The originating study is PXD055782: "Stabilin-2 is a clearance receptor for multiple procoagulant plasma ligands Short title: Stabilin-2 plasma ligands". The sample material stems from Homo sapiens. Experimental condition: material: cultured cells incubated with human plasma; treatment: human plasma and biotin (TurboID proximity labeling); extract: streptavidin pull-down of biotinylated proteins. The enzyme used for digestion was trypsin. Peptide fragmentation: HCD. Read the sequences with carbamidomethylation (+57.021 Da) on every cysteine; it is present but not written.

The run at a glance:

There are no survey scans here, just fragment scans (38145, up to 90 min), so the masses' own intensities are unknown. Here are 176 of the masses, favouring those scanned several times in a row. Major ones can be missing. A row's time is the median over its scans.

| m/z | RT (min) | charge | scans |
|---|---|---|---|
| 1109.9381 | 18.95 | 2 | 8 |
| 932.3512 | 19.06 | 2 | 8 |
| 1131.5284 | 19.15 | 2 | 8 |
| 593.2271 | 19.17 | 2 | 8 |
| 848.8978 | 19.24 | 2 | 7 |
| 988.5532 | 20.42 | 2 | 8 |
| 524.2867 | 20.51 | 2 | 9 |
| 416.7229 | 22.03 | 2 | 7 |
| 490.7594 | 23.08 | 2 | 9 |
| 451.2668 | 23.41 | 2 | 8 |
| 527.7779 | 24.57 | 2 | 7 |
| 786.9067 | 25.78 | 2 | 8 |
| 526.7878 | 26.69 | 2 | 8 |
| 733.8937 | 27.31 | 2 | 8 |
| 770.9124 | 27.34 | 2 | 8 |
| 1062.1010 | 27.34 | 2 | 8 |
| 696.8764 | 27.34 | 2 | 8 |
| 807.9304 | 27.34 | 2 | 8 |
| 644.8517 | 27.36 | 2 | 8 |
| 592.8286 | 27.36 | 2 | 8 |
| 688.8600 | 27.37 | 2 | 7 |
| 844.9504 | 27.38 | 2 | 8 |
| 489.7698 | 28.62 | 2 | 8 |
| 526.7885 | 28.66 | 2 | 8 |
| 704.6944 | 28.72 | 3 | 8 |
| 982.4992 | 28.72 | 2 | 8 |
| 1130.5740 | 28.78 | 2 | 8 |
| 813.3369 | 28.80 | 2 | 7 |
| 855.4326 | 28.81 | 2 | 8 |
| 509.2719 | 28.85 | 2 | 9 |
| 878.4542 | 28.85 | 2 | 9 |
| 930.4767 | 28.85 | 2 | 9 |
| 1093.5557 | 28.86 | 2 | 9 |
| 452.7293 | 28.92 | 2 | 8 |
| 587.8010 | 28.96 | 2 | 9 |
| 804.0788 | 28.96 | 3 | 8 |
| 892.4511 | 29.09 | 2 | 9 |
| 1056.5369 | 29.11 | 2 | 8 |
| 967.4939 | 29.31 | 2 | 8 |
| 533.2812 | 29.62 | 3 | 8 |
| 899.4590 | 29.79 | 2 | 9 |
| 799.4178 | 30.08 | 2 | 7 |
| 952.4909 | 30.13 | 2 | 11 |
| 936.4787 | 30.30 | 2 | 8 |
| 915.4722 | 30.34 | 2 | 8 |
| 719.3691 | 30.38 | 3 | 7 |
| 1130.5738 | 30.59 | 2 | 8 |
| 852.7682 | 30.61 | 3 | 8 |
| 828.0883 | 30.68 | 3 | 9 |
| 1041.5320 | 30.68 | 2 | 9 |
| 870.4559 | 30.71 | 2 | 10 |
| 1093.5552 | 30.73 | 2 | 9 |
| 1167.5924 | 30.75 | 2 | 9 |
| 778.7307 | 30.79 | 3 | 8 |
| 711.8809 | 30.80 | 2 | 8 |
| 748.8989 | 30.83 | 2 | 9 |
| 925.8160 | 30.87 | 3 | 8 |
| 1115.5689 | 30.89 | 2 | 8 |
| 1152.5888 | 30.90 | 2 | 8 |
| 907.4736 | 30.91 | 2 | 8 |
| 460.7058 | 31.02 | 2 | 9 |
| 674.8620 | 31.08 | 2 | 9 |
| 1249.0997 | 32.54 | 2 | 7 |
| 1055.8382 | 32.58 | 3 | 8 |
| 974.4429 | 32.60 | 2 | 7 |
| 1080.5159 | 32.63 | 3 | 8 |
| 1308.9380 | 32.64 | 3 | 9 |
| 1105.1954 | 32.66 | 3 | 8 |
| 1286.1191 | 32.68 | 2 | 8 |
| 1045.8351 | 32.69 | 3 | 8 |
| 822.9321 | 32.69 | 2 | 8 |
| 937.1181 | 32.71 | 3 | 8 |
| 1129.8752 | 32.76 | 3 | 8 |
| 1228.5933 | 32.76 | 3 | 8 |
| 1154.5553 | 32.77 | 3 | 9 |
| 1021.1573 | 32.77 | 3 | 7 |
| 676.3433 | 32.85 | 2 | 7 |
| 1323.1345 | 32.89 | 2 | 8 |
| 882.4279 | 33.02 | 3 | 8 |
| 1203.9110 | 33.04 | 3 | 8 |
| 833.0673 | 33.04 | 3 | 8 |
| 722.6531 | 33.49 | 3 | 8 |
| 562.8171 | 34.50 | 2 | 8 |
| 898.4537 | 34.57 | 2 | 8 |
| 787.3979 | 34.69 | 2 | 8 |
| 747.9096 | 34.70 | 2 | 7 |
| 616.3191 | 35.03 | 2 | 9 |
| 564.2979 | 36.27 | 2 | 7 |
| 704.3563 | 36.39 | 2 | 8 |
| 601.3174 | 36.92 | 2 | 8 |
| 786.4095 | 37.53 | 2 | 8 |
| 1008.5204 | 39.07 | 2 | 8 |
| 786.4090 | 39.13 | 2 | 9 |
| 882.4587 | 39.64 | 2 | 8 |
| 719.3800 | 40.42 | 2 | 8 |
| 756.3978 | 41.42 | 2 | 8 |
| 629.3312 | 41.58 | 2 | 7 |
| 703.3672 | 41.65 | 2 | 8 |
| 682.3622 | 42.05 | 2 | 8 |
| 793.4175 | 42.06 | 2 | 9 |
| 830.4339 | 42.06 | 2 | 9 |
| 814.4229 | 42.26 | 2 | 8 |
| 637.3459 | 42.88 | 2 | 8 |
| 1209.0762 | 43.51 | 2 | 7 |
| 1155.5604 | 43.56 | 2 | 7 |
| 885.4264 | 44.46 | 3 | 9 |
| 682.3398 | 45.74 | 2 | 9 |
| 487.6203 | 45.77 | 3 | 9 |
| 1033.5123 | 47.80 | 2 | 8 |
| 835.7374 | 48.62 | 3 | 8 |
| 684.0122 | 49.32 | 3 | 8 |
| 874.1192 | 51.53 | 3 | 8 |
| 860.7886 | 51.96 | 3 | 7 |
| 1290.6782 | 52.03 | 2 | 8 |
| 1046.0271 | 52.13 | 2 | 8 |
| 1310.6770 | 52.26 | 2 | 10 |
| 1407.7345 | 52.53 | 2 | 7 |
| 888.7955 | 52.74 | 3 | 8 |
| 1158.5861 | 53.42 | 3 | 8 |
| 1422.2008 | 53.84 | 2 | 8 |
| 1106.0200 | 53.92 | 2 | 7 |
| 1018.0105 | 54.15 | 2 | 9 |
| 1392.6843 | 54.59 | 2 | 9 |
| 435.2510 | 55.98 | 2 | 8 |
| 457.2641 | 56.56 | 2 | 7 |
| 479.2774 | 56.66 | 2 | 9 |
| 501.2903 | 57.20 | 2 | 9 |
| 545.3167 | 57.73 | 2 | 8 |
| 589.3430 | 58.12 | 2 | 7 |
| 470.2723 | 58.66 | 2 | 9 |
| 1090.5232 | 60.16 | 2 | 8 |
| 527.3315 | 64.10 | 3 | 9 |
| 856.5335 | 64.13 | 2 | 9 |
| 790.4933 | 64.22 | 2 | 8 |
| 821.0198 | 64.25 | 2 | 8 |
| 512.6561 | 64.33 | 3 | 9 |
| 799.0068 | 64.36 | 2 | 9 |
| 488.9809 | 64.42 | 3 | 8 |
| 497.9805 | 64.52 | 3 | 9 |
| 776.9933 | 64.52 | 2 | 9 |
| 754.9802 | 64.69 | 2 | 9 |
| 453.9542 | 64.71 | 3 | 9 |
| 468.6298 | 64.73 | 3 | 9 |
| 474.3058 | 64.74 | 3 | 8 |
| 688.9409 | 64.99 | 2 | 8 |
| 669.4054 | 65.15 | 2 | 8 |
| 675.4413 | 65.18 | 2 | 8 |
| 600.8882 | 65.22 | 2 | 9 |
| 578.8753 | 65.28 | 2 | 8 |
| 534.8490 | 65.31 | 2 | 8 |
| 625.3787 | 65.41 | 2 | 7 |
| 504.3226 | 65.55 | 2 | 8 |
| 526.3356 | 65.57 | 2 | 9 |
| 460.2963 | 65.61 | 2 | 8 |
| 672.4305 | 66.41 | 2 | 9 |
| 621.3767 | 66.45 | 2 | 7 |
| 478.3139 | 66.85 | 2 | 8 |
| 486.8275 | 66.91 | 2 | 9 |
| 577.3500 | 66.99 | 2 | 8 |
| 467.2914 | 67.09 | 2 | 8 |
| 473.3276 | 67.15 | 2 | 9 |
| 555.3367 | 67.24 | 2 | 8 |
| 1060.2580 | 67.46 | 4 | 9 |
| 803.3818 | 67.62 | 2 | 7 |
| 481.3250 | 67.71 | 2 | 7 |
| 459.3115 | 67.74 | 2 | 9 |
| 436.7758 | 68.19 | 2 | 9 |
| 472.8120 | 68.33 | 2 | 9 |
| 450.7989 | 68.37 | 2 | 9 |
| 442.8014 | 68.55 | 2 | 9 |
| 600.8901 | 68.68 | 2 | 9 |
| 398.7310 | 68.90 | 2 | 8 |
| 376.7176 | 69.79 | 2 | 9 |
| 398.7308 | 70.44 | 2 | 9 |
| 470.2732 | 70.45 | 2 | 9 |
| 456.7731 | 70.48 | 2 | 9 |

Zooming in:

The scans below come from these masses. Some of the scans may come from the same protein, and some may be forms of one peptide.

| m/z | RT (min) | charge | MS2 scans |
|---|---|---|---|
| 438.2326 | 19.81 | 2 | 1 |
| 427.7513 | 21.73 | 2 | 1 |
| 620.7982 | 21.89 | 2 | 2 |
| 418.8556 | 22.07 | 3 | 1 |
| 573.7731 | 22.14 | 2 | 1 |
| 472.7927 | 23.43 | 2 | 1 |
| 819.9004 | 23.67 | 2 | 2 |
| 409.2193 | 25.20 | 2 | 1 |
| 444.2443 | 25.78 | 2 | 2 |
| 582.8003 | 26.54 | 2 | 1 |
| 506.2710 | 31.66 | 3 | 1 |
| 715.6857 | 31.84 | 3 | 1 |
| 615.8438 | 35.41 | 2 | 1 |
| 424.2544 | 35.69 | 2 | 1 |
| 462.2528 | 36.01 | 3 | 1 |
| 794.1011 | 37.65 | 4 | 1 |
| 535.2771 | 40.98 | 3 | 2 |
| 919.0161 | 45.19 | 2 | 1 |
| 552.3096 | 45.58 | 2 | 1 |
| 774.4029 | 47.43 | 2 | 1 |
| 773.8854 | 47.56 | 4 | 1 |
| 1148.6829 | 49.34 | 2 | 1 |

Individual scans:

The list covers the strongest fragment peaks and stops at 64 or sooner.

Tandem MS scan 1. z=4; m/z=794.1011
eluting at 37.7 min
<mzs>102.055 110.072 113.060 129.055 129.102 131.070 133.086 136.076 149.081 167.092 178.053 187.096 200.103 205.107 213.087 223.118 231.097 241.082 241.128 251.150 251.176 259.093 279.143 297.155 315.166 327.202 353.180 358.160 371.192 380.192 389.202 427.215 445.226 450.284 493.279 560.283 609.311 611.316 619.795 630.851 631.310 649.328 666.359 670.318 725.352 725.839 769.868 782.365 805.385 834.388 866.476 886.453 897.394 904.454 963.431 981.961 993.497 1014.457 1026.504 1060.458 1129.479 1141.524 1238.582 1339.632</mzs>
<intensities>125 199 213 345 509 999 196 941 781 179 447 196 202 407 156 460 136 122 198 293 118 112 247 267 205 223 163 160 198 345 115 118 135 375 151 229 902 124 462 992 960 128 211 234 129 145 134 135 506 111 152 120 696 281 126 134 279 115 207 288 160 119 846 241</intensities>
Proposed peptides: {"IHELSSDDYSTEEEAQTPDCSITDFRK": 0.99}
Fragment matches: Imm-E (102.055), Imm-H (110.072), y1-H2O (129.102), Imm-Y (136.076), b2 (251.150), b3 (380.192), y3 (450.284), b4 (493.279), y10²⁺ (619.795), b6-H2O (649.328), y5 (666.359), y11²⁺ (670.318), y12-NH3²⁺ (725.839), y13²⁺ (769.868), b7 (782.365), y14²⁺ (834.388), y7 (866.476), b8 (897.394), y16²⁺ (963.431), y8 (1026.504), b9 (1060.458), b10-H2O (1129.479), y9 (1141.524), y10 (1238.582), y11 (1339.632)

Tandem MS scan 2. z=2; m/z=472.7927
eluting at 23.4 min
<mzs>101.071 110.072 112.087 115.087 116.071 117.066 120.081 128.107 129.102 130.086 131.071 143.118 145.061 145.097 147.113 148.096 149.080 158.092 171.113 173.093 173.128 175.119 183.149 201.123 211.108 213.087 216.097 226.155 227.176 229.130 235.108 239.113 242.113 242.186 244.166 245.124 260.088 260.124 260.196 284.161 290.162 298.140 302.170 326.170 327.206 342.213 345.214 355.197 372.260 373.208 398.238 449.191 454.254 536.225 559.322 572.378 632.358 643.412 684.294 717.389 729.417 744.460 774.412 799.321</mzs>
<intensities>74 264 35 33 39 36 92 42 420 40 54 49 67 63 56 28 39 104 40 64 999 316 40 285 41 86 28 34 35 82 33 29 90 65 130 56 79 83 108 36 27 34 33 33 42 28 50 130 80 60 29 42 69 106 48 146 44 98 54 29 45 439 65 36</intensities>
Proposed peptides: {"TVTASIKPK": 0.99}
Fragment matches: y1-H2O (129.102), y1-NH3 (130.086), internal TA-CO (145.097), y1 (147.113), internal TA (173.093), a2 (173.128), b2 (201.123), y2-H2O (226.155), internal TAS-H2O (242.113), internal IK (242.186), y2 (244.166), internal TAS (260.124), b3-H2O (284.161), b3 (302.170), a4 (345.214), b4-H2O (355.197), y3 (372.260), b4 (373.208), y5 (572.378), y6 (643.412), y7 (744.460)

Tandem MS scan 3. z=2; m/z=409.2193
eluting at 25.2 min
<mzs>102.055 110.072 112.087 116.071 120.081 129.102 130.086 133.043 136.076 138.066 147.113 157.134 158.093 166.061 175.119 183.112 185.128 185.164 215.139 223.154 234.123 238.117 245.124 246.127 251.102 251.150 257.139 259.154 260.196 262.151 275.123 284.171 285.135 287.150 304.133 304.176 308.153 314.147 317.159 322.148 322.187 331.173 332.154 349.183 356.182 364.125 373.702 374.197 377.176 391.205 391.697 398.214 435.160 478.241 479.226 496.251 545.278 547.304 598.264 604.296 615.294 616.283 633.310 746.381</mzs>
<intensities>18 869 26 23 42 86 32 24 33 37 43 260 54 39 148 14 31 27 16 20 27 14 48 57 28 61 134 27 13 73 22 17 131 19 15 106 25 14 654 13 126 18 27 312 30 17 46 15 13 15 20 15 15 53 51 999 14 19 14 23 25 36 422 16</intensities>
Proposed peptides: {"ALHFSSR": 0.99}
Fragment matches: Imm-H (110.072), Imm-R-NH3 (112.087), Imm-F (120.081), a2 (157.134), y1-NH3 (158.093), y1 (175.119), b2 (185.128), internal LH-CO (223.154), y2-NH3 (245.124), internal LH (251.150), internal HF-CO (257.139), y2 (262.151), internal HF (285.135), b3-H2O (304.176), y5-H2O²⁺ (308.153), y5²⁺ (317.159), b3 (322.187), y3-H2O (331.173), y3-NH3 (332.154), y3 (349.183), y6²⁺ (373.702), y4-H2O (478.241), y4-NH3 (479.226), y4 (496.251), y5-H2O (615.294), y5-NH3 (616.283), y5 (633.310)

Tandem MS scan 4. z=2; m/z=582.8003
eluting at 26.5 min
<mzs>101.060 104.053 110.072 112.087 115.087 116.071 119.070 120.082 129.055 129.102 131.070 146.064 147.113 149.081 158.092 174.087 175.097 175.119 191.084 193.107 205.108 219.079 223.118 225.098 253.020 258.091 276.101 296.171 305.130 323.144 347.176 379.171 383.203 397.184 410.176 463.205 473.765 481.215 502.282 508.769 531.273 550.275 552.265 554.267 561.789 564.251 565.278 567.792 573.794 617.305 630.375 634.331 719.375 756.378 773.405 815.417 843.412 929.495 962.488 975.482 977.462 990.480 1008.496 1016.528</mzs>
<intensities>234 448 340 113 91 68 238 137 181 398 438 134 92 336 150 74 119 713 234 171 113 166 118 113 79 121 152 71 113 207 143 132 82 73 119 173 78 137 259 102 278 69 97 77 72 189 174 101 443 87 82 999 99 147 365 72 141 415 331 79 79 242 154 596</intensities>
Proposed peptides: {"MSGVRPQSFR": 0.99}
Fragment matches: Imm-M (104.053), Imm-R-NH3 (112.087), Imm-F (120.082), y1-NH3 (158.092), y1 (175.119), a2 (191.084), b2 (219.079), b3-H2O (258.091), b3 (276.101), y8²⁺ (473.765), y9-NH3²⁺ (508.769), b5 (531.273), parent-H2O²⁺ (573.794), y5-NH3 (617.305), y5 (634.331), b7 (756.378), y6-NH3 (773.405), a8 (815.417), b8 (843.412), y8-NH3 (929.495), a9 (962.488), b9 (990.480), y9-NH3 (1016.528)

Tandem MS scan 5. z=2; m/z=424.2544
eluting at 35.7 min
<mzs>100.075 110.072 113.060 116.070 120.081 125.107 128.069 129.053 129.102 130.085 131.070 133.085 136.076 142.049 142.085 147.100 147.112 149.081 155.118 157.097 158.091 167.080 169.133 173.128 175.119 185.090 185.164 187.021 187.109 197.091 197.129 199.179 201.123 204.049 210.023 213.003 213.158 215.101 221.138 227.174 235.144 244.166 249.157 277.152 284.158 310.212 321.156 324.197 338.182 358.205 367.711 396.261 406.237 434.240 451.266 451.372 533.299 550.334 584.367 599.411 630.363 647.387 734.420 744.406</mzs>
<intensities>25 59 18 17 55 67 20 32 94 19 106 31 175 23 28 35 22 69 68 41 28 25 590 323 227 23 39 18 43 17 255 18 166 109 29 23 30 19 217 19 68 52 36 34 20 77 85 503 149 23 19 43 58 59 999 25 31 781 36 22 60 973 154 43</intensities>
Proposed peptides: {"LSPVLYR": 0.99}
Fragment matches: Imm-Y (136.076), internal SP-CO (157.097), y1-NH3 (158.091), internal SP-H2O (167.080), internal PV-CO (169.133), a2 (173.128), y1 (175.119), internal SP (185.090), internal VL-CO (185.164), internal PV (197.129), b2 (201.123), internal VL (213.158), internal SPV (284.158), internal PVL (310.212), y2-NH3 (321.156), y5²⁺ (324.197), y2 (338.182), y6²⁺ (367.711), y3-NH3 (434.240), y3 (451.266), y4 (550.334), y5-NH3 (630.363), y5 (647.387), y6 (734.420)

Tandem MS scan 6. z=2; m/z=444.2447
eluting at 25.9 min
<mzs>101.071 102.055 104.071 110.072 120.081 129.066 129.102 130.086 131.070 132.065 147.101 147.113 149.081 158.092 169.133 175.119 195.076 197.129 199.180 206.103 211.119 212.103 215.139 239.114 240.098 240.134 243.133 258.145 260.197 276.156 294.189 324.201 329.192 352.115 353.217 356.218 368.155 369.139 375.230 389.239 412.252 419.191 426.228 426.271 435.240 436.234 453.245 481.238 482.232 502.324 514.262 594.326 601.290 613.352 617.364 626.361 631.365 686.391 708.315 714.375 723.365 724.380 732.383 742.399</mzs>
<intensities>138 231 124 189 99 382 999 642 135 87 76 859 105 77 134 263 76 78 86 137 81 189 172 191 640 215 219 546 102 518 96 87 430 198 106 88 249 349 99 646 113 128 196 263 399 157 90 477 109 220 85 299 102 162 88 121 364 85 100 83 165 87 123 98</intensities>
Proposed peptides: {"QQEILEK": 0.99}
Fragment matches: a1 (101.071), Imm-E (102.055), y1-H2O (129.102), y1-NH3 (130.086), y1 (147.113), internal EI-CO (215.139), b2-H2O (239.114), b2-NH3 (240.098), internal EI (243.133), y2-H2O (258.145), y2 (276.156), internal EIL (356.218), b3-H2O (368.155), b3-NH3 (369.139), y3 (389.239), parent-H2O²⁺ (435.240), b4-H2O (481.238), y4 (502.324), b5-H2O (594.326), y5-H2O (613.352), y5 (631.365), b6-H2O (723.365), y6-NH3 (742.399)

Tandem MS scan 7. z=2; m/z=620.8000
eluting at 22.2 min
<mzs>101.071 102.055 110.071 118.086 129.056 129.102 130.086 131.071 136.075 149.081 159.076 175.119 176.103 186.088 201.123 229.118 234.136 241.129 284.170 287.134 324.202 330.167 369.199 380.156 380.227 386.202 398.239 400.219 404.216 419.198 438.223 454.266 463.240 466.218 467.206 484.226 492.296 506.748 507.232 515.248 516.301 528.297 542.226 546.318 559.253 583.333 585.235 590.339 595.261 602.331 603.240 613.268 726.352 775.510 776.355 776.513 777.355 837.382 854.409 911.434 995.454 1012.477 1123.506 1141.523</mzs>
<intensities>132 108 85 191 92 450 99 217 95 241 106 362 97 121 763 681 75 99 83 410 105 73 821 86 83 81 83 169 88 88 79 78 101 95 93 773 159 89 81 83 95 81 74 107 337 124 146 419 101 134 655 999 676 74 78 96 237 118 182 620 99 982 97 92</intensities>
Proposed peptides: {"VETGQIEN(+0.98)GHR": 0.99}
Fragment matches: Imm-Q (101.071), Imm-E (102.055), Imm-H (110.071), internal TG (159.076), y1 (175.119), internal GQ (186.088), a2 (201.123), b2 (229.118), internal TGQ (287.134), b3 (330.167), y3 (369.199), internal TGQI (400.219), y7-NH3²⁺ (419.198), y4-H2O (466.218), y4-NH3 (467.206), y4 (484.226), y9²⁺ (506.748), b5 (515.248), y5-H2O (595.261), y5 (613.268), y6 (726.352), y7-NH3 (837.382), y7 (854.409), y8 (911.434), y9-NH3 (995.454), y9 (1012.477), y10-H2O (1123.506), y10 (1141.523)

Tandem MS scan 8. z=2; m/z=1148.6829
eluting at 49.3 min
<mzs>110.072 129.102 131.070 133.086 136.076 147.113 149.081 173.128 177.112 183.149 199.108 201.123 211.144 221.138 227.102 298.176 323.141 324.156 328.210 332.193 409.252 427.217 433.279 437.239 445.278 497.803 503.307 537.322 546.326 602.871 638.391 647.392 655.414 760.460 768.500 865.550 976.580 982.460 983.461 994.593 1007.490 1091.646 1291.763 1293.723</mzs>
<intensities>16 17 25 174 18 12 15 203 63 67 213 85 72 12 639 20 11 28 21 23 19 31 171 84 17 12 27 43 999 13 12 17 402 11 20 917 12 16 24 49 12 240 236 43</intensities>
Proposed peptides: unidentified

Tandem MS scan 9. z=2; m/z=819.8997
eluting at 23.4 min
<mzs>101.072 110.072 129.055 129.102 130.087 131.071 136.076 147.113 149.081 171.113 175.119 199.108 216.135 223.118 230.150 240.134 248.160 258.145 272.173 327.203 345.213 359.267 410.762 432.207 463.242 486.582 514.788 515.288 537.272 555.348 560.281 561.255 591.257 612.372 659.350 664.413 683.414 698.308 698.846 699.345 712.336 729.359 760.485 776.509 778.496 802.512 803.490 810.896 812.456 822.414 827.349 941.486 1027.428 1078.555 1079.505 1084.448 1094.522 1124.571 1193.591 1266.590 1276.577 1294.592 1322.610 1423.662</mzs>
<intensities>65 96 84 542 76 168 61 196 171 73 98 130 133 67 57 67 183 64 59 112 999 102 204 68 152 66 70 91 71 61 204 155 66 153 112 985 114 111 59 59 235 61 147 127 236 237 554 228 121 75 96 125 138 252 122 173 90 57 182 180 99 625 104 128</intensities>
Proposed peptides: {"SKTEDHEEAGPLPTK": 0.99}
Fragment matches: Imm-H (110.072), y1-H2O (129.102), y1-NH3 (130.087), y1 (147.113), b2-NH3 (199.108), b2 (216.135), y2-H2O (230.150), y2 (248.160), y3-H2O (327.203), y3 (345.213), y5 (555.348), b5 (561.255), b11²⁺ (591.257), y6 (612.372), y7 (683.414), b6 (698.308), y13²⁺ (712.336), parent-H2O²⁺ (810.896), y8 (812.456), b7 (827.349), y9 (941.486), b9 (1027.428), y10 (1078.555), b10 (1084.448), y11 (1193.591), a12 (1266.590), b12-H2O (1276.577), b12 (1294.592), y12 (1322.610), y13 (1423.662)

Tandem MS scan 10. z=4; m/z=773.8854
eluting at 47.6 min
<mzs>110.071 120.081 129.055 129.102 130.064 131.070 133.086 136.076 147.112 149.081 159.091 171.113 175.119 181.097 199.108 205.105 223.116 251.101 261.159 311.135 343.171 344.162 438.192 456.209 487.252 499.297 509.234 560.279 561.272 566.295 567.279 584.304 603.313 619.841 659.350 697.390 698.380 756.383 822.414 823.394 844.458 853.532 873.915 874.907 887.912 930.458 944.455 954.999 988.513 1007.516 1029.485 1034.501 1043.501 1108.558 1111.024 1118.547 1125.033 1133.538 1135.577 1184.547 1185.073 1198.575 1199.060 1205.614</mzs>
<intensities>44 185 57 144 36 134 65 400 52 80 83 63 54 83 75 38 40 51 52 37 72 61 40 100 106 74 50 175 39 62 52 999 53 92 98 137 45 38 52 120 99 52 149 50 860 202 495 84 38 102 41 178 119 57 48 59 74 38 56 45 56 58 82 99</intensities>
Proposed peptides: {"RADCTESYPRVPVGGELPTYFLPPENK": 0.90}
Fragment matches: Imm-F (120.081), y1-H2O (129.102), Imm-Y (136.076), y1 (147.112), internal PT-CO (171.113), internal PT-H2O (181.097), internal PT (199.108), internal SY (251.101), y2 (261.159), b3 (343.171), y4 (487.252), y5-H2O (566.295), y5-NH3 (567.279), y5 (584.304), y10²⁺ (603.313), y6 (697.390), y15-NH3²⁺ (822.414), b15²⁺ (823.394), y7 (844.458), b16²⁺ (887.912), b17²⁺ (944.455), y8 (1007.516), b19-H2O²⁺ (1034.501), b19²⁺ (1043.501), y9 (1108.558), b20²⁺ (1125.033), b21²⁺ (1198.575), y10 (1205.614)

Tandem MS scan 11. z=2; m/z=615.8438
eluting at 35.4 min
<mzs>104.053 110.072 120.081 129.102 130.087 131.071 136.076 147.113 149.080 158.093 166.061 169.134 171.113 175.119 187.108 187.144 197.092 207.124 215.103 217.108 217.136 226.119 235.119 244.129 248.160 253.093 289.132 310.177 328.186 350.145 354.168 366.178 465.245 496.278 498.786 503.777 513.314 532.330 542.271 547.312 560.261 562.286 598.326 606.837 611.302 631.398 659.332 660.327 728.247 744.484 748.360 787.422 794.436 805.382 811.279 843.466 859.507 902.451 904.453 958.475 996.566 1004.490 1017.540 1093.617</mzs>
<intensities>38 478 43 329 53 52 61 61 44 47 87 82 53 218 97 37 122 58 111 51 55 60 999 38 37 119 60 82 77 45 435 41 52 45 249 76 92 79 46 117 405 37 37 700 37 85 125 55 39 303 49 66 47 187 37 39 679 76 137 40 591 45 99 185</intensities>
Proposed peptides: {"HPHDLVILMR": 0.99}
Fragment matches: Imm-M (104.053), Imm-H (110.072), y1-NH3 (158.093), y1 (175.119), a2 (207.124), b2-H2O (217.108), b2 (235.119), internal HD (253.093), y2-NH3 (289.132), internal DLV (328.186), internal PHD (350.145), b3-H2O (354.168), internal HDL (366.178), internal HDLV (465.245), y8²⁺ (498.786), y4 (532.330), y9²⁺ (547.312), parent-H2O²⁺ (606.837), y5 (631.398), y6 (744.484), b7-H2O (794.436), y7 (859.507), y8 (996.566), y9 (1093.617)

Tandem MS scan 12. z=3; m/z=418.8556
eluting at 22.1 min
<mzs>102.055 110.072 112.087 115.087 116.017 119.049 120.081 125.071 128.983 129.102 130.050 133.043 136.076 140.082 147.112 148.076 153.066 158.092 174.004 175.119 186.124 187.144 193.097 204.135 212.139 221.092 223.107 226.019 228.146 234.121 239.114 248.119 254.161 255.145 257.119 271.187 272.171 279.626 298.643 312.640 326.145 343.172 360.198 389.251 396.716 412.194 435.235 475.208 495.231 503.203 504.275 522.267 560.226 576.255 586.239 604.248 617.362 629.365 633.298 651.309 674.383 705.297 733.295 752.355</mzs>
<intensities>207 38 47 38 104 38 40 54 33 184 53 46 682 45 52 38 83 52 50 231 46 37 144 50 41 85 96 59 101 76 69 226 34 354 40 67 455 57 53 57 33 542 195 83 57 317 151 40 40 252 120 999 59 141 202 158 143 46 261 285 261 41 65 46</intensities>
Proposed peptides: {"RADCTESYPR": 0.99}
Fragment matches: Imm-E (102.055), Imm-R-NH3 (112.087), Imm-C(cam) (133.043), Imm-Y (136.076), y1-NH3 (158.092), y1 (175.119), b2 (228.146), y2-H2O (254.161), y2-NH3 (255.145), y2 (272.171), b3-NH3 (326.145), b3 (343.172), y3 (435.235), a4 (475.208), b4 (503.203), y4 (522.267), a5 (576.255), b5-H2O (586.239), b5 (604.248), y5-H2O (633.298), y5 (651.309), a6 (705.297), b6 (733.295), y6 (752.355)

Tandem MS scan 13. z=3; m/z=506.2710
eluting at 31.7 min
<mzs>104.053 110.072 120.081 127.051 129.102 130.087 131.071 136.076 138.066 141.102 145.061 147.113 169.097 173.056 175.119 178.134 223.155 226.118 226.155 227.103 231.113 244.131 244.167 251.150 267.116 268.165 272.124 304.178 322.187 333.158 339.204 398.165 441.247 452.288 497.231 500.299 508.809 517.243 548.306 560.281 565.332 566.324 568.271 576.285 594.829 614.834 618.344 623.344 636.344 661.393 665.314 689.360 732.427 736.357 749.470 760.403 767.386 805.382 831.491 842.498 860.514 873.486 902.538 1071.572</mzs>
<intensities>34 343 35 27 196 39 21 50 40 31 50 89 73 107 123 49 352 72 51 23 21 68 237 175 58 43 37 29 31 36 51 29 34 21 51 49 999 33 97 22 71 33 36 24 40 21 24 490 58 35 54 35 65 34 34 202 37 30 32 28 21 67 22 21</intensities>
Proposed peptides: {"DGVGGDPAVALPHRR": 0.99}
Fragment matches: Imm-H (110.072), internal PA-CO (141.102), a2 (145.061), internal PA (169.097), b2 (173.056), y1 (175.119), a3 (244.131), internal PAV (268.165), b3 (272.124), internal PAVA (339.204), internal PAVAL (452.288), y9-NH3²⁺ (500.299), y9²⁺ (508.809), y4-NH3 (548.306), y4 (565.332), y10²⁺ (566.324), y11²⁺ (594.829), y12-NH3²⁺ (614.834), y12²⁺ (623.344), y5-NH3 (661.393), y6-NH3 (732.427), y7-NH3 (831.491), y8-NH3 (902.538)

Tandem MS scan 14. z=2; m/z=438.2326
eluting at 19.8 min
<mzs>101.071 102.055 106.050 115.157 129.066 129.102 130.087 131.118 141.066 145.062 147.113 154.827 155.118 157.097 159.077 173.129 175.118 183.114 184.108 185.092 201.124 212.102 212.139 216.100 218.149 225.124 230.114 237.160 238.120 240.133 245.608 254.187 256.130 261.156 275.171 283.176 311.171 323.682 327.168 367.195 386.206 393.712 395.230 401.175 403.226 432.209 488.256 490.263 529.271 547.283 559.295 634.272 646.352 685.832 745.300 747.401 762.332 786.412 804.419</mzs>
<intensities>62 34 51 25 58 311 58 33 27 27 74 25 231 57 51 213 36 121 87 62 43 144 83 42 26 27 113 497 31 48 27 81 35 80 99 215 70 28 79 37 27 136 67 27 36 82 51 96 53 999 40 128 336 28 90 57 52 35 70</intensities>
Proposed peptides: {"AGTVGSQGAK": 0.99}
Fragment matches: a2 (101.071), b2 (129.066), y1-H2O (129.102), y1-NH3 (130.087), internal GT-H2O (141.066), internal GS (145.062), y1 (147.113), internal VG (157.097), internal GT (159.077), y2-NH3 (201.124), b3-H2O (212.102), internal SQ (216.100), y2 (218.149), b3 (230.114), y3 (275.171), b4-H2O (311.171), y7²⁺ (323.682), b5 (386.206), y9-H2O²⁺ (393.712), y4 (403.226), y5 (490.263), y6-H2O (529.271), y6 (547.283), y7 (646.352), y8 (747.401), y9-H2O (786.412), y9 (804.419)

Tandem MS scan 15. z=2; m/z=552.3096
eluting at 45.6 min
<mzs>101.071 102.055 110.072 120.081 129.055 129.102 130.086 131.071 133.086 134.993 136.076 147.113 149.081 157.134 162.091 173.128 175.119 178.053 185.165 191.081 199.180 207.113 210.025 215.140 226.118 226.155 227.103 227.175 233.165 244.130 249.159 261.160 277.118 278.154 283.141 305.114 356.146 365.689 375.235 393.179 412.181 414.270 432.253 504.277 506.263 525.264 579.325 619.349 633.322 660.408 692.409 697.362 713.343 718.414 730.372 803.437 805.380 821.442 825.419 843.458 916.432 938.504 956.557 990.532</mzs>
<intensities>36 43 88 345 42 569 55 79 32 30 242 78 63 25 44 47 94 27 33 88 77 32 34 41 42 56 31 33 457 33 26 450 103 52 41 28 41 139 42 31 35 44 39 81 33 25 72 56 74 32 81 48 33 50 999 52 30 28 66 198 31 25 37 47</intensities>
Proposed peptides: {"LFIPEELSR": 0.99}
Fragment matches: Imm-E (102.055), Imm-F (120.081), y1 (175.119), internal PE (227.103), a2 (233.165), y4-NH3²⁺ (244.130), b2 (261.160), internal PEE (356.146), y6²⁺ (365.689), y3 (375.235), y4 (504.277), y5 (633.322), y6-NH3 (713.343), y6 (730.372), y7 (843.458), y8 (990.532)

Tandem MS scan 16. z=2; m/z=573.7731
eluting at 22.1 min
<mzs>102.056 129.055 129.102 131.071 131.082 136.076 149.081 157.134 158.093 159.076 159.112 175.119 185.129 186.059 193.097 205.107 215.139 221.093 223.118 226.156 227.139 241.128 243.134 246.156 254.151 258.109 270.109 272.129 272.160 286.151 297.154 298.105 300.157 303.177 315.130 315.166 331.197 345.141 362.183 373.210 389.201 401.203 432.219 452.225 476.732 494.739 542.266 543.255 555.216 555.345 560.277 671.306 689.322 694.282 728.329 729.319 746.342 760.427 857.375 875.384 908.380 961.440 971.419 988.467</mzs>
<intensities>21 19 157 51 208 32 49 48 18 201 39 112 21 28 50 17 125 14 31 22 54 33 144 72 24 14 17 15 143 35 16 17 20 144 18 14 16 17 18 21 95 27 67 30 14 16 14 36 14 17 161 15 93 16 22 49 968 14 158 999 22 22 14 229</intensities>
Proposed peptides: {"SAIEGEQEQR": 0.99}
Fragment matches: Imm-E (102.056), a2 (131.082), internal AI-CO (157.134), y1-NH3 (158.093), b2 (159.076), y1 (175.119), internal AI (185.129), internal IE-CO (215.139), internal IE (243.134), b3-H2O (254.151), internal EQ (258.109), b3 (272.160), y2-NH3 (286.151), internal IEG (300.157), y2 (303.177), internal GEQ (315.130), a4 (373.210), b4 (401.203), y3 (432.219), y8²⁺ (494.739), y4-H2O (542.266), y4-NH3 (543.255), y4 (560.277), y5-H2O (671.306), y5 (689.322), y6-H2O (728.329), y6-NH3 (729.319), y6 (746.342), y7-H2O (857.375), y7 (875.384), y8 (988.467)

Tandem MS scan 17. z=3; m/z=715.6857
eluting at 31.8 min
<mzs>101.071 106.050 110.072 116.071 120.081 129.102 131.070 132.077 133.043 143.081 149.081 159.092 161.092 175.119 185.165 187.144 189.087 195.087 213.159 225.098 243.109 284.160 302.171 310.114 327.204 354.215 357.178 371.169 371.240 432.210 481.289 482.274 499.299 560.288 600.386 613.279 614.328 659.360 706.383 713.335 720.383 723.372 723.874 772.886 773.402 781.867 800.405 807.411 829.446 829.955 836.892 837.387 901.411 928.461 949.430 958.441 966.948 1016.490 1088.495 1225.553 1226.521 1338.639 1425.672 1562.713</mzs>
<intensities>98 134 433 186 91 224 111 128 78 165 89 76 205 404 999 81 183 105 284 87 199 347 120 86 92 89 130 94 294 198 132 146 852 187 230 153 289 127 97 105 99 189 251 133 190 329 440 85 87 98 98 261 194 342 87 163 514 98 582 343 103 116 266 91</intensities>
Proposed peptides: {"LVNQQHSLHCQWDQPVR": 0.99}
Fragment matches: Imm-Q (101.071), Imm-H (110.072), Imm-C(cam) (133.043), Imm-W (159.092), y1 (175.119), a2 (185.165), b2 (213.159), internal HS (225.098), internal NQ (243.109), b3 (327.204), y3-NH3 (354.215), internal NQQ (371.169), y3 (371.240), y4-H2O (481.289), y4-NH3 (482.274), y4 (499.299), y9²⁺ (613.279), y5 (614.328), y11²⁺ (713.335), b6 (720.383), y12²⁺ (781.867), y6 (800.405), b7 (807.411), y13-H2O²⁺ (836.892), y13-NH3²⁺ (837.387), y14-NH3²⁺ (901.411), y7 (928.461), y15-NH3²⁺ (958.441), y15²⁺ (966.948), y16²⁺ (1016.490), y8 (1088.495), y9 (1225.553), y10 (1338.639), y11 (1425.672)

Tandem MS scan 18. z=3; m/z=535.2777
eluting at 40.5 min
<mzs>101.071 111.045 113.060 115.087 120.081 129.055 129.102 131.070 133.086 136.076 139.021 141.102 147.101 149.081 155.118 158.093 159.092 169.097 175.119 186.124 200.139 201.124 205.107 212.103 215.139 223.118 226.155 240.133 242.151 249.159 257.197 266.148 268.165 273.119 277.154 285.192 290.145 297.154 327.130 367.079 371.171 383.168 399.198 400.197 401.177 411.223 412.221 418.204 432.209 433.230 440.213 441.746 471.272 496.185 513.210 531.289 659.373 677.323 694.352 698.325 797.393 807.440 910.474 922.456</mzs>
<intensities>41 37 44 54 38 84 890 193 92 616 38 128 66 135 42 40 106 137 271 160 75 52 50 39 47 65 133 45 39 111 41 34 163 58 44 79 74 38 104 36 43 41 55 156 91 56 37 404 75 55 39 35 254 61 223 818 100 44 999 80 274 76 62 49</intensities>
Proposed peptides: {"RASRNPVESAM(+15.99)ELK": 0.70, "something unlisted": 0.30}
Fragment matches: y1-H2O (129.102), b3²⁺ (158.093), b4 (471.272), y6-NH3 (677.323), y6 (694.352), b8 (910.474), y8 (922.456)

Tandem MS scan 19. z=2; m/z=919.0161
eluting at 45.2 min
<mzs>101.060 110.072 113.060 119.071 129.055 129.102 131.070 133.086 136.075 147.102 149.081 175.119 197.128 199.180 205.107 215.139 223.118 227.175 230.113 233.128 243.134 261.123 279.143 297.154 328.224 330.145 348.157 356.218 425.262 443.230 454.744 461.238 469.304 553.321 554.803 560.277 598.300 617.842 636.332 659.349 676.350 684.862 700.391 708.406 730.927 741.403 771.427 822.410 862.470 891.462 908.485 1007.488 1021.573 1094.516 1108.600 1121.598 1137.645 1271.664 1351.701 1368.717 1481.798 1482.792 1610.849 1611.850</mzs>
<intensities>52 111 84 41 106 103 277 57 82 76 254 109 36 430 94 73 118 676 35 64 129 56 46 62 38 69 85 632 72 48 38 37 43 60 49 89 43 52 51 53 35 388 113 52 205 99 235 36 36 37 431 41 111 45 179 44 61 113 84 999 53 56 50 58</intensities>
Proposed peptides: {"ILELPYSIHAFQHLR": 0.90}
Fragment matches: Imm-H (110.072), Imm-Y (136.075), y1 (175.119), a2 (199.180), internal LE-CO (215.139), b2 (227.175), internal PY-CO (233.128), internal LE (243.134), internal PY (261.123), a3 (328.224), internal PYS-H2O (330.145), internal PYS (348.157), b3 (356.218), y3 (425.262), y7²⁺ (454.744), internal LPYS (461.238), b4 (469.304), y4 (553.321), y9²⁺ (554.803), internal PYSIH (598.300), y10²⁺ (636.332), y11-NH3²⁺ (676.350), y11²⁺ (684.862), y5 (700.391), y12²⁺ (741.403), y6 (771.427), y14²⁺ (862.470), y7-NH3 (891.462), y7 (908.485), y8 (1021.573), y9 (1108.600), y10 (1271.664), y11-NH3 (1351.701), y11 (1368.717), y12 (1481.798), y12 13C (1482.792), y13 (1610.849), y13 13C (1611.850)

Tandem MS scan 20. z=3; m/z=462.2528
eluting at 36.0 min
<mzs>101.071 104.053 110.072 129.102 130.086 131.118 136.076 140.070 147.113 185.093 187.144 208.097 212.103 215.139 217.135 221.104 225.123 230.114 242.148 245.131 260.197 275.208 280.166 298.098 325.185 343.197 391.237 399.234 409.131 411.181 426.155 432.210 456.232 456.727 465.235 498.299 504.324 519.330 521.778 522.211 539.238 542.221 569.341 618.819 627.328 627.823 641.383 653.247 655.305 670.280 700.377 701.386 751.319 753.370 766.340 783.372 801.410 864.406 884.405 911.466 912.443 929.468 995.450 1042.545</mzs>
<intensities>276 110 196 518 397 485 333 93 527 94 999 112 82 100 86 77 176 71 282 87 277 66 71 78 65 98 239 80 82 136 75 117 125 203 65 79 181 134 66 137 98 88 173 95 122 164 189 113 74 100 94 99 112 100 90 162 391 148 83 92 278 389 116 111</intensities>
Proposed peptides: {"IQTIQCHLMLK": 0.99}
Fragment matches: Imm-Q (101.071), Imm-M (104.053), Imm-H (110.072), y1-H2O (129.102), y1-NH3 (130.086), y1 (147.113), internal TI-CO (187.144), internal QT-H2O (212.103), internal TI (215.139), internal LM-CO (217.135), b2-NH3 (225.123), internal QT (230.114), b2 (242.148), internal LM (245.131), y2 (260.197), internal CH (298.098), b3-H2O (325.185), b3 (343.197), y3 (391.237), internal CHL (411.181), internal QCH (426.155), b7-H2O²⁺ (432.210), y7-NH3²⁺ (456.727), y7²⁺ (465.235), y4 (504.324), y8²⁺ (521.778), internal IQCH (539.238), internal CHLM (542.221), y10-H2O²⁺ (627.328), y10-NH3²⁺ (627.823), y5 (641.383), y6 (801.410), b7-NH3 (864.406), y7-NH3 (912.443), y7 (929.468), y8 (1042.545)

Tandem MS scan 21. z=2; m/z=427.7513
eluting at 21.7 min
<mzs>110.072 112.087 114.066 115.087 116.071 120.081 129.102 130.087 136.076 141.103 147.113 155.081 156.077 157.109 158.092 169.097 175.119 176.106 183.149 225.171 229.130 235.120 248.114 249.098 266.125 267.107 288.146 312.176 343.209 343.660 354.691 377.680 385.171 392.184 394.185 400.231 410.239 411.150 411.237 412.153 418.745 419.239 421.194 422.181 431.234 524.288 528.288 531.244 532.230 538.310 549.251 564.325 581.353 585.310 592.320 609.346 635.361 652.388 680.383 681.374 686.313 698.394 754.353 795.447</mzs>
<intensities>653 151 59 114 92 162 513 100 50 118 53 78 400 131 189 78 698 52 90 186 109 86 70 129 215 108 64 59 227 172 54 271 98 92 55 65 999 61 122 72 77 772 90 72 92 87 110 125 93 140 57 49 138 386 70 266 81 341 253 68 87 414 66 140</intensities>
Proposed peptides: {"RLGPGGAAR": 0.99}
Fragment matches: Imm-R-NH3 (112.087), y1-H2O (157.109), y1-NH3 (158.092), y1 (175.119), y2-NH3 (229.130), parent-H2O²⁺ (418.745), parent-NH3²⁺ (419.239), y5 (431.234), y6 (528.288), b6 (538.310), a7 (581.353), y7 (585.310), b7-NH3 (592.320), b7 (609.346), a8 (652.388), b8 (680.383), y8 (698.394)

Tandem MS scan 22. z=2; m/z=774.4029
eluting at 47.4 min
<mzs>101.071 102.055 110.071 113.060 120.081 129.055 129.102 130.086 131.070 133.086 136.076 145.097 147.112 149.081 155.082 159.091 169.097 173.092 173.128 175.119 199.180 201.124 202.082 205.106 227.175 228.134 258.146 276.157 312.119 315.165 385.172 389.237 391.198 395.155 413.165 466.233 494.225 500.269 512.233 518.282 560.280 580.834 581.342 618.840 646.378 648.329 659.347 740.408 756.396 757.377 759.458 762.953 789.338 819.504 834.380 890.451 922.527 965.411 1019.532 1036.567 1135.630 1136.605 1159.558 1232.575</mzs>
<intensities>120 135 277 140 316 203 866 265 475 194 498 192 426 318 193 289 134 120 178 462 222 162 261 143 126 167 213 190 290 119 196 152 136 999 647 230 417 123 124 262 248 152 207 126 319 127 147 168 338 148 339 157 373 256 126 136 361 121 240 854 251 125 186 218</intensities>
Proposed peptides: {"(-17.03)-QEATVNYLKELEK": 0.99}
Fragment matches: Imm-Q (101.071), Imm-E (102.055), y1-H2O (129.102), y1-NH3 (130.086), Imm-Y (136.076), internal AT-CO (145.097), y1 (147.112), internal AT-H2O (155.082), internal AT (173.092), internal TV-CO (173.128), internal TV (201.124), y2-H2O (258.146), y2 (276.157), b3 (312.119), internal TVN (315.165), a4 (385.172), y3 (389.237), internal NYL (391.198), b4-H2O (395.155), b4 (413.165), b5-H2O (494.225), y4-H2O (500.269), b5 (512.233), y4 (518.282), y10²⁺ (618.840), y5 (646.378), y6 (759.458), b7 (789.338), y7 (922.527), y8-NH3 (1019.532), y8 (1036.567), y9 (1135.630), b10 (1159.558)

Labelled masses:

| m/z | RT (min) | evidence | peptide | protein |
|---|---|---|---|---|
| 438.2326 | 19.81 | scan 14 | AGTVGSQGAK | P3H3 |
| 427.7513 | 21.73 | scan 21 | RLGPGGAAR | P3H3 |
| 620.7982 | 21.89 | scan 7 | VETGQIEN(+0.98)GHR | TTC17 |
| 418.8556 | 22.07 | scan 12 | RADCTESYPR | TTC17 |
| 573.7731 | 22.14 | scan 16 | SAIEGEQEQR | P3H3 |
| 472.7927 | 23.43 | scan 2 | TVTASIKPK | P3H2 |
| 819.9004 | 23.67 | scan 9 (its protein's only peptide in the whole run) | SKTEDHEEAGPLPTK | TMEM59 (rests on one peptide) |
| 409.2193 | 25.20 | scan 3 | ALHFSSR | TTC17 |
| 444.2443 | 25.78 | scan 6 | QQEILEK | TTC17 (or a close relative) |
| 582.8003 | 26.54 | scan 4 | MSGVRPQSFR | P3H3 |
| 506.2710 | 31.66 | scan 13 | DGVGGDPAVALPHRR | LMAN1 |
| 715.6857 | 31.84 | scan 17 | LVNQQHSLHCQWDQPVR | TTC17 |
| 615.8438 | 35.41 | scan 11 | HPHDLVILMR | TTC17 |
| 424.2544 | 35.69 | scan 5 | LSPVLYR | IGSF3 |
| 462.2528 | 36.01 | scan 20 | IQTIQCHLMLK | TTC17 |
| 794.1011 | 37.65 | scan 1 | IHELSSDDYSTEEEAQTPDCSITDFRK | TTC17 |
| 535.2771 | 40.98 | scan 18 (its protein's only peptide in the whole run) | RASRNPVESAM(+15.99)ELK (uncertain) | KAT14, if the peptide is right (rests on one peptide) |
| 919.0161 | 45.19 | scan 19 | ILELPYSIHAFQHLR | TTC17 |
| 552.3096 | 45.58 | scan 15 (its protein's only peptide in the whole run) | LFIPEELSR | CYB5D2 (rests on one peptide) |
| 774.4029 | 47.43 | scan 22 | (-17.03)-QEATVNYLKELEK | TTC17 |
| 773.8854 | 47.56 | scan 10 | RADCTESYPRVPVGGELPTYFLPPENK | TTC17 |
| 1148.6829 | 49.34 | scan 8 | unknown | - |

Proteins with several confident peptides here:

- Scans 1, 3, 6, 7, 10, 11, 12, 17, 19, 20 and 22: 11 peptides of Tetratricopeptide repeat protein 17 (TTC17, Q96AE7). These scans cover residues 62-84, 163-177, 252-258, 375-381, 414-430, 503-529, 533-559, 860-870 and 1125-1135 of its 1141 residues. 1 of the peptides could also come from a close relative.
- Scans 4, 14, 16 and 21: 4 peptides of Prolyl 3-hydroxylase 3 (P3H3, Q8IVL6). These scans cover residues 132-140, 200-209, 524-533 and 567-576 of its 736 residues.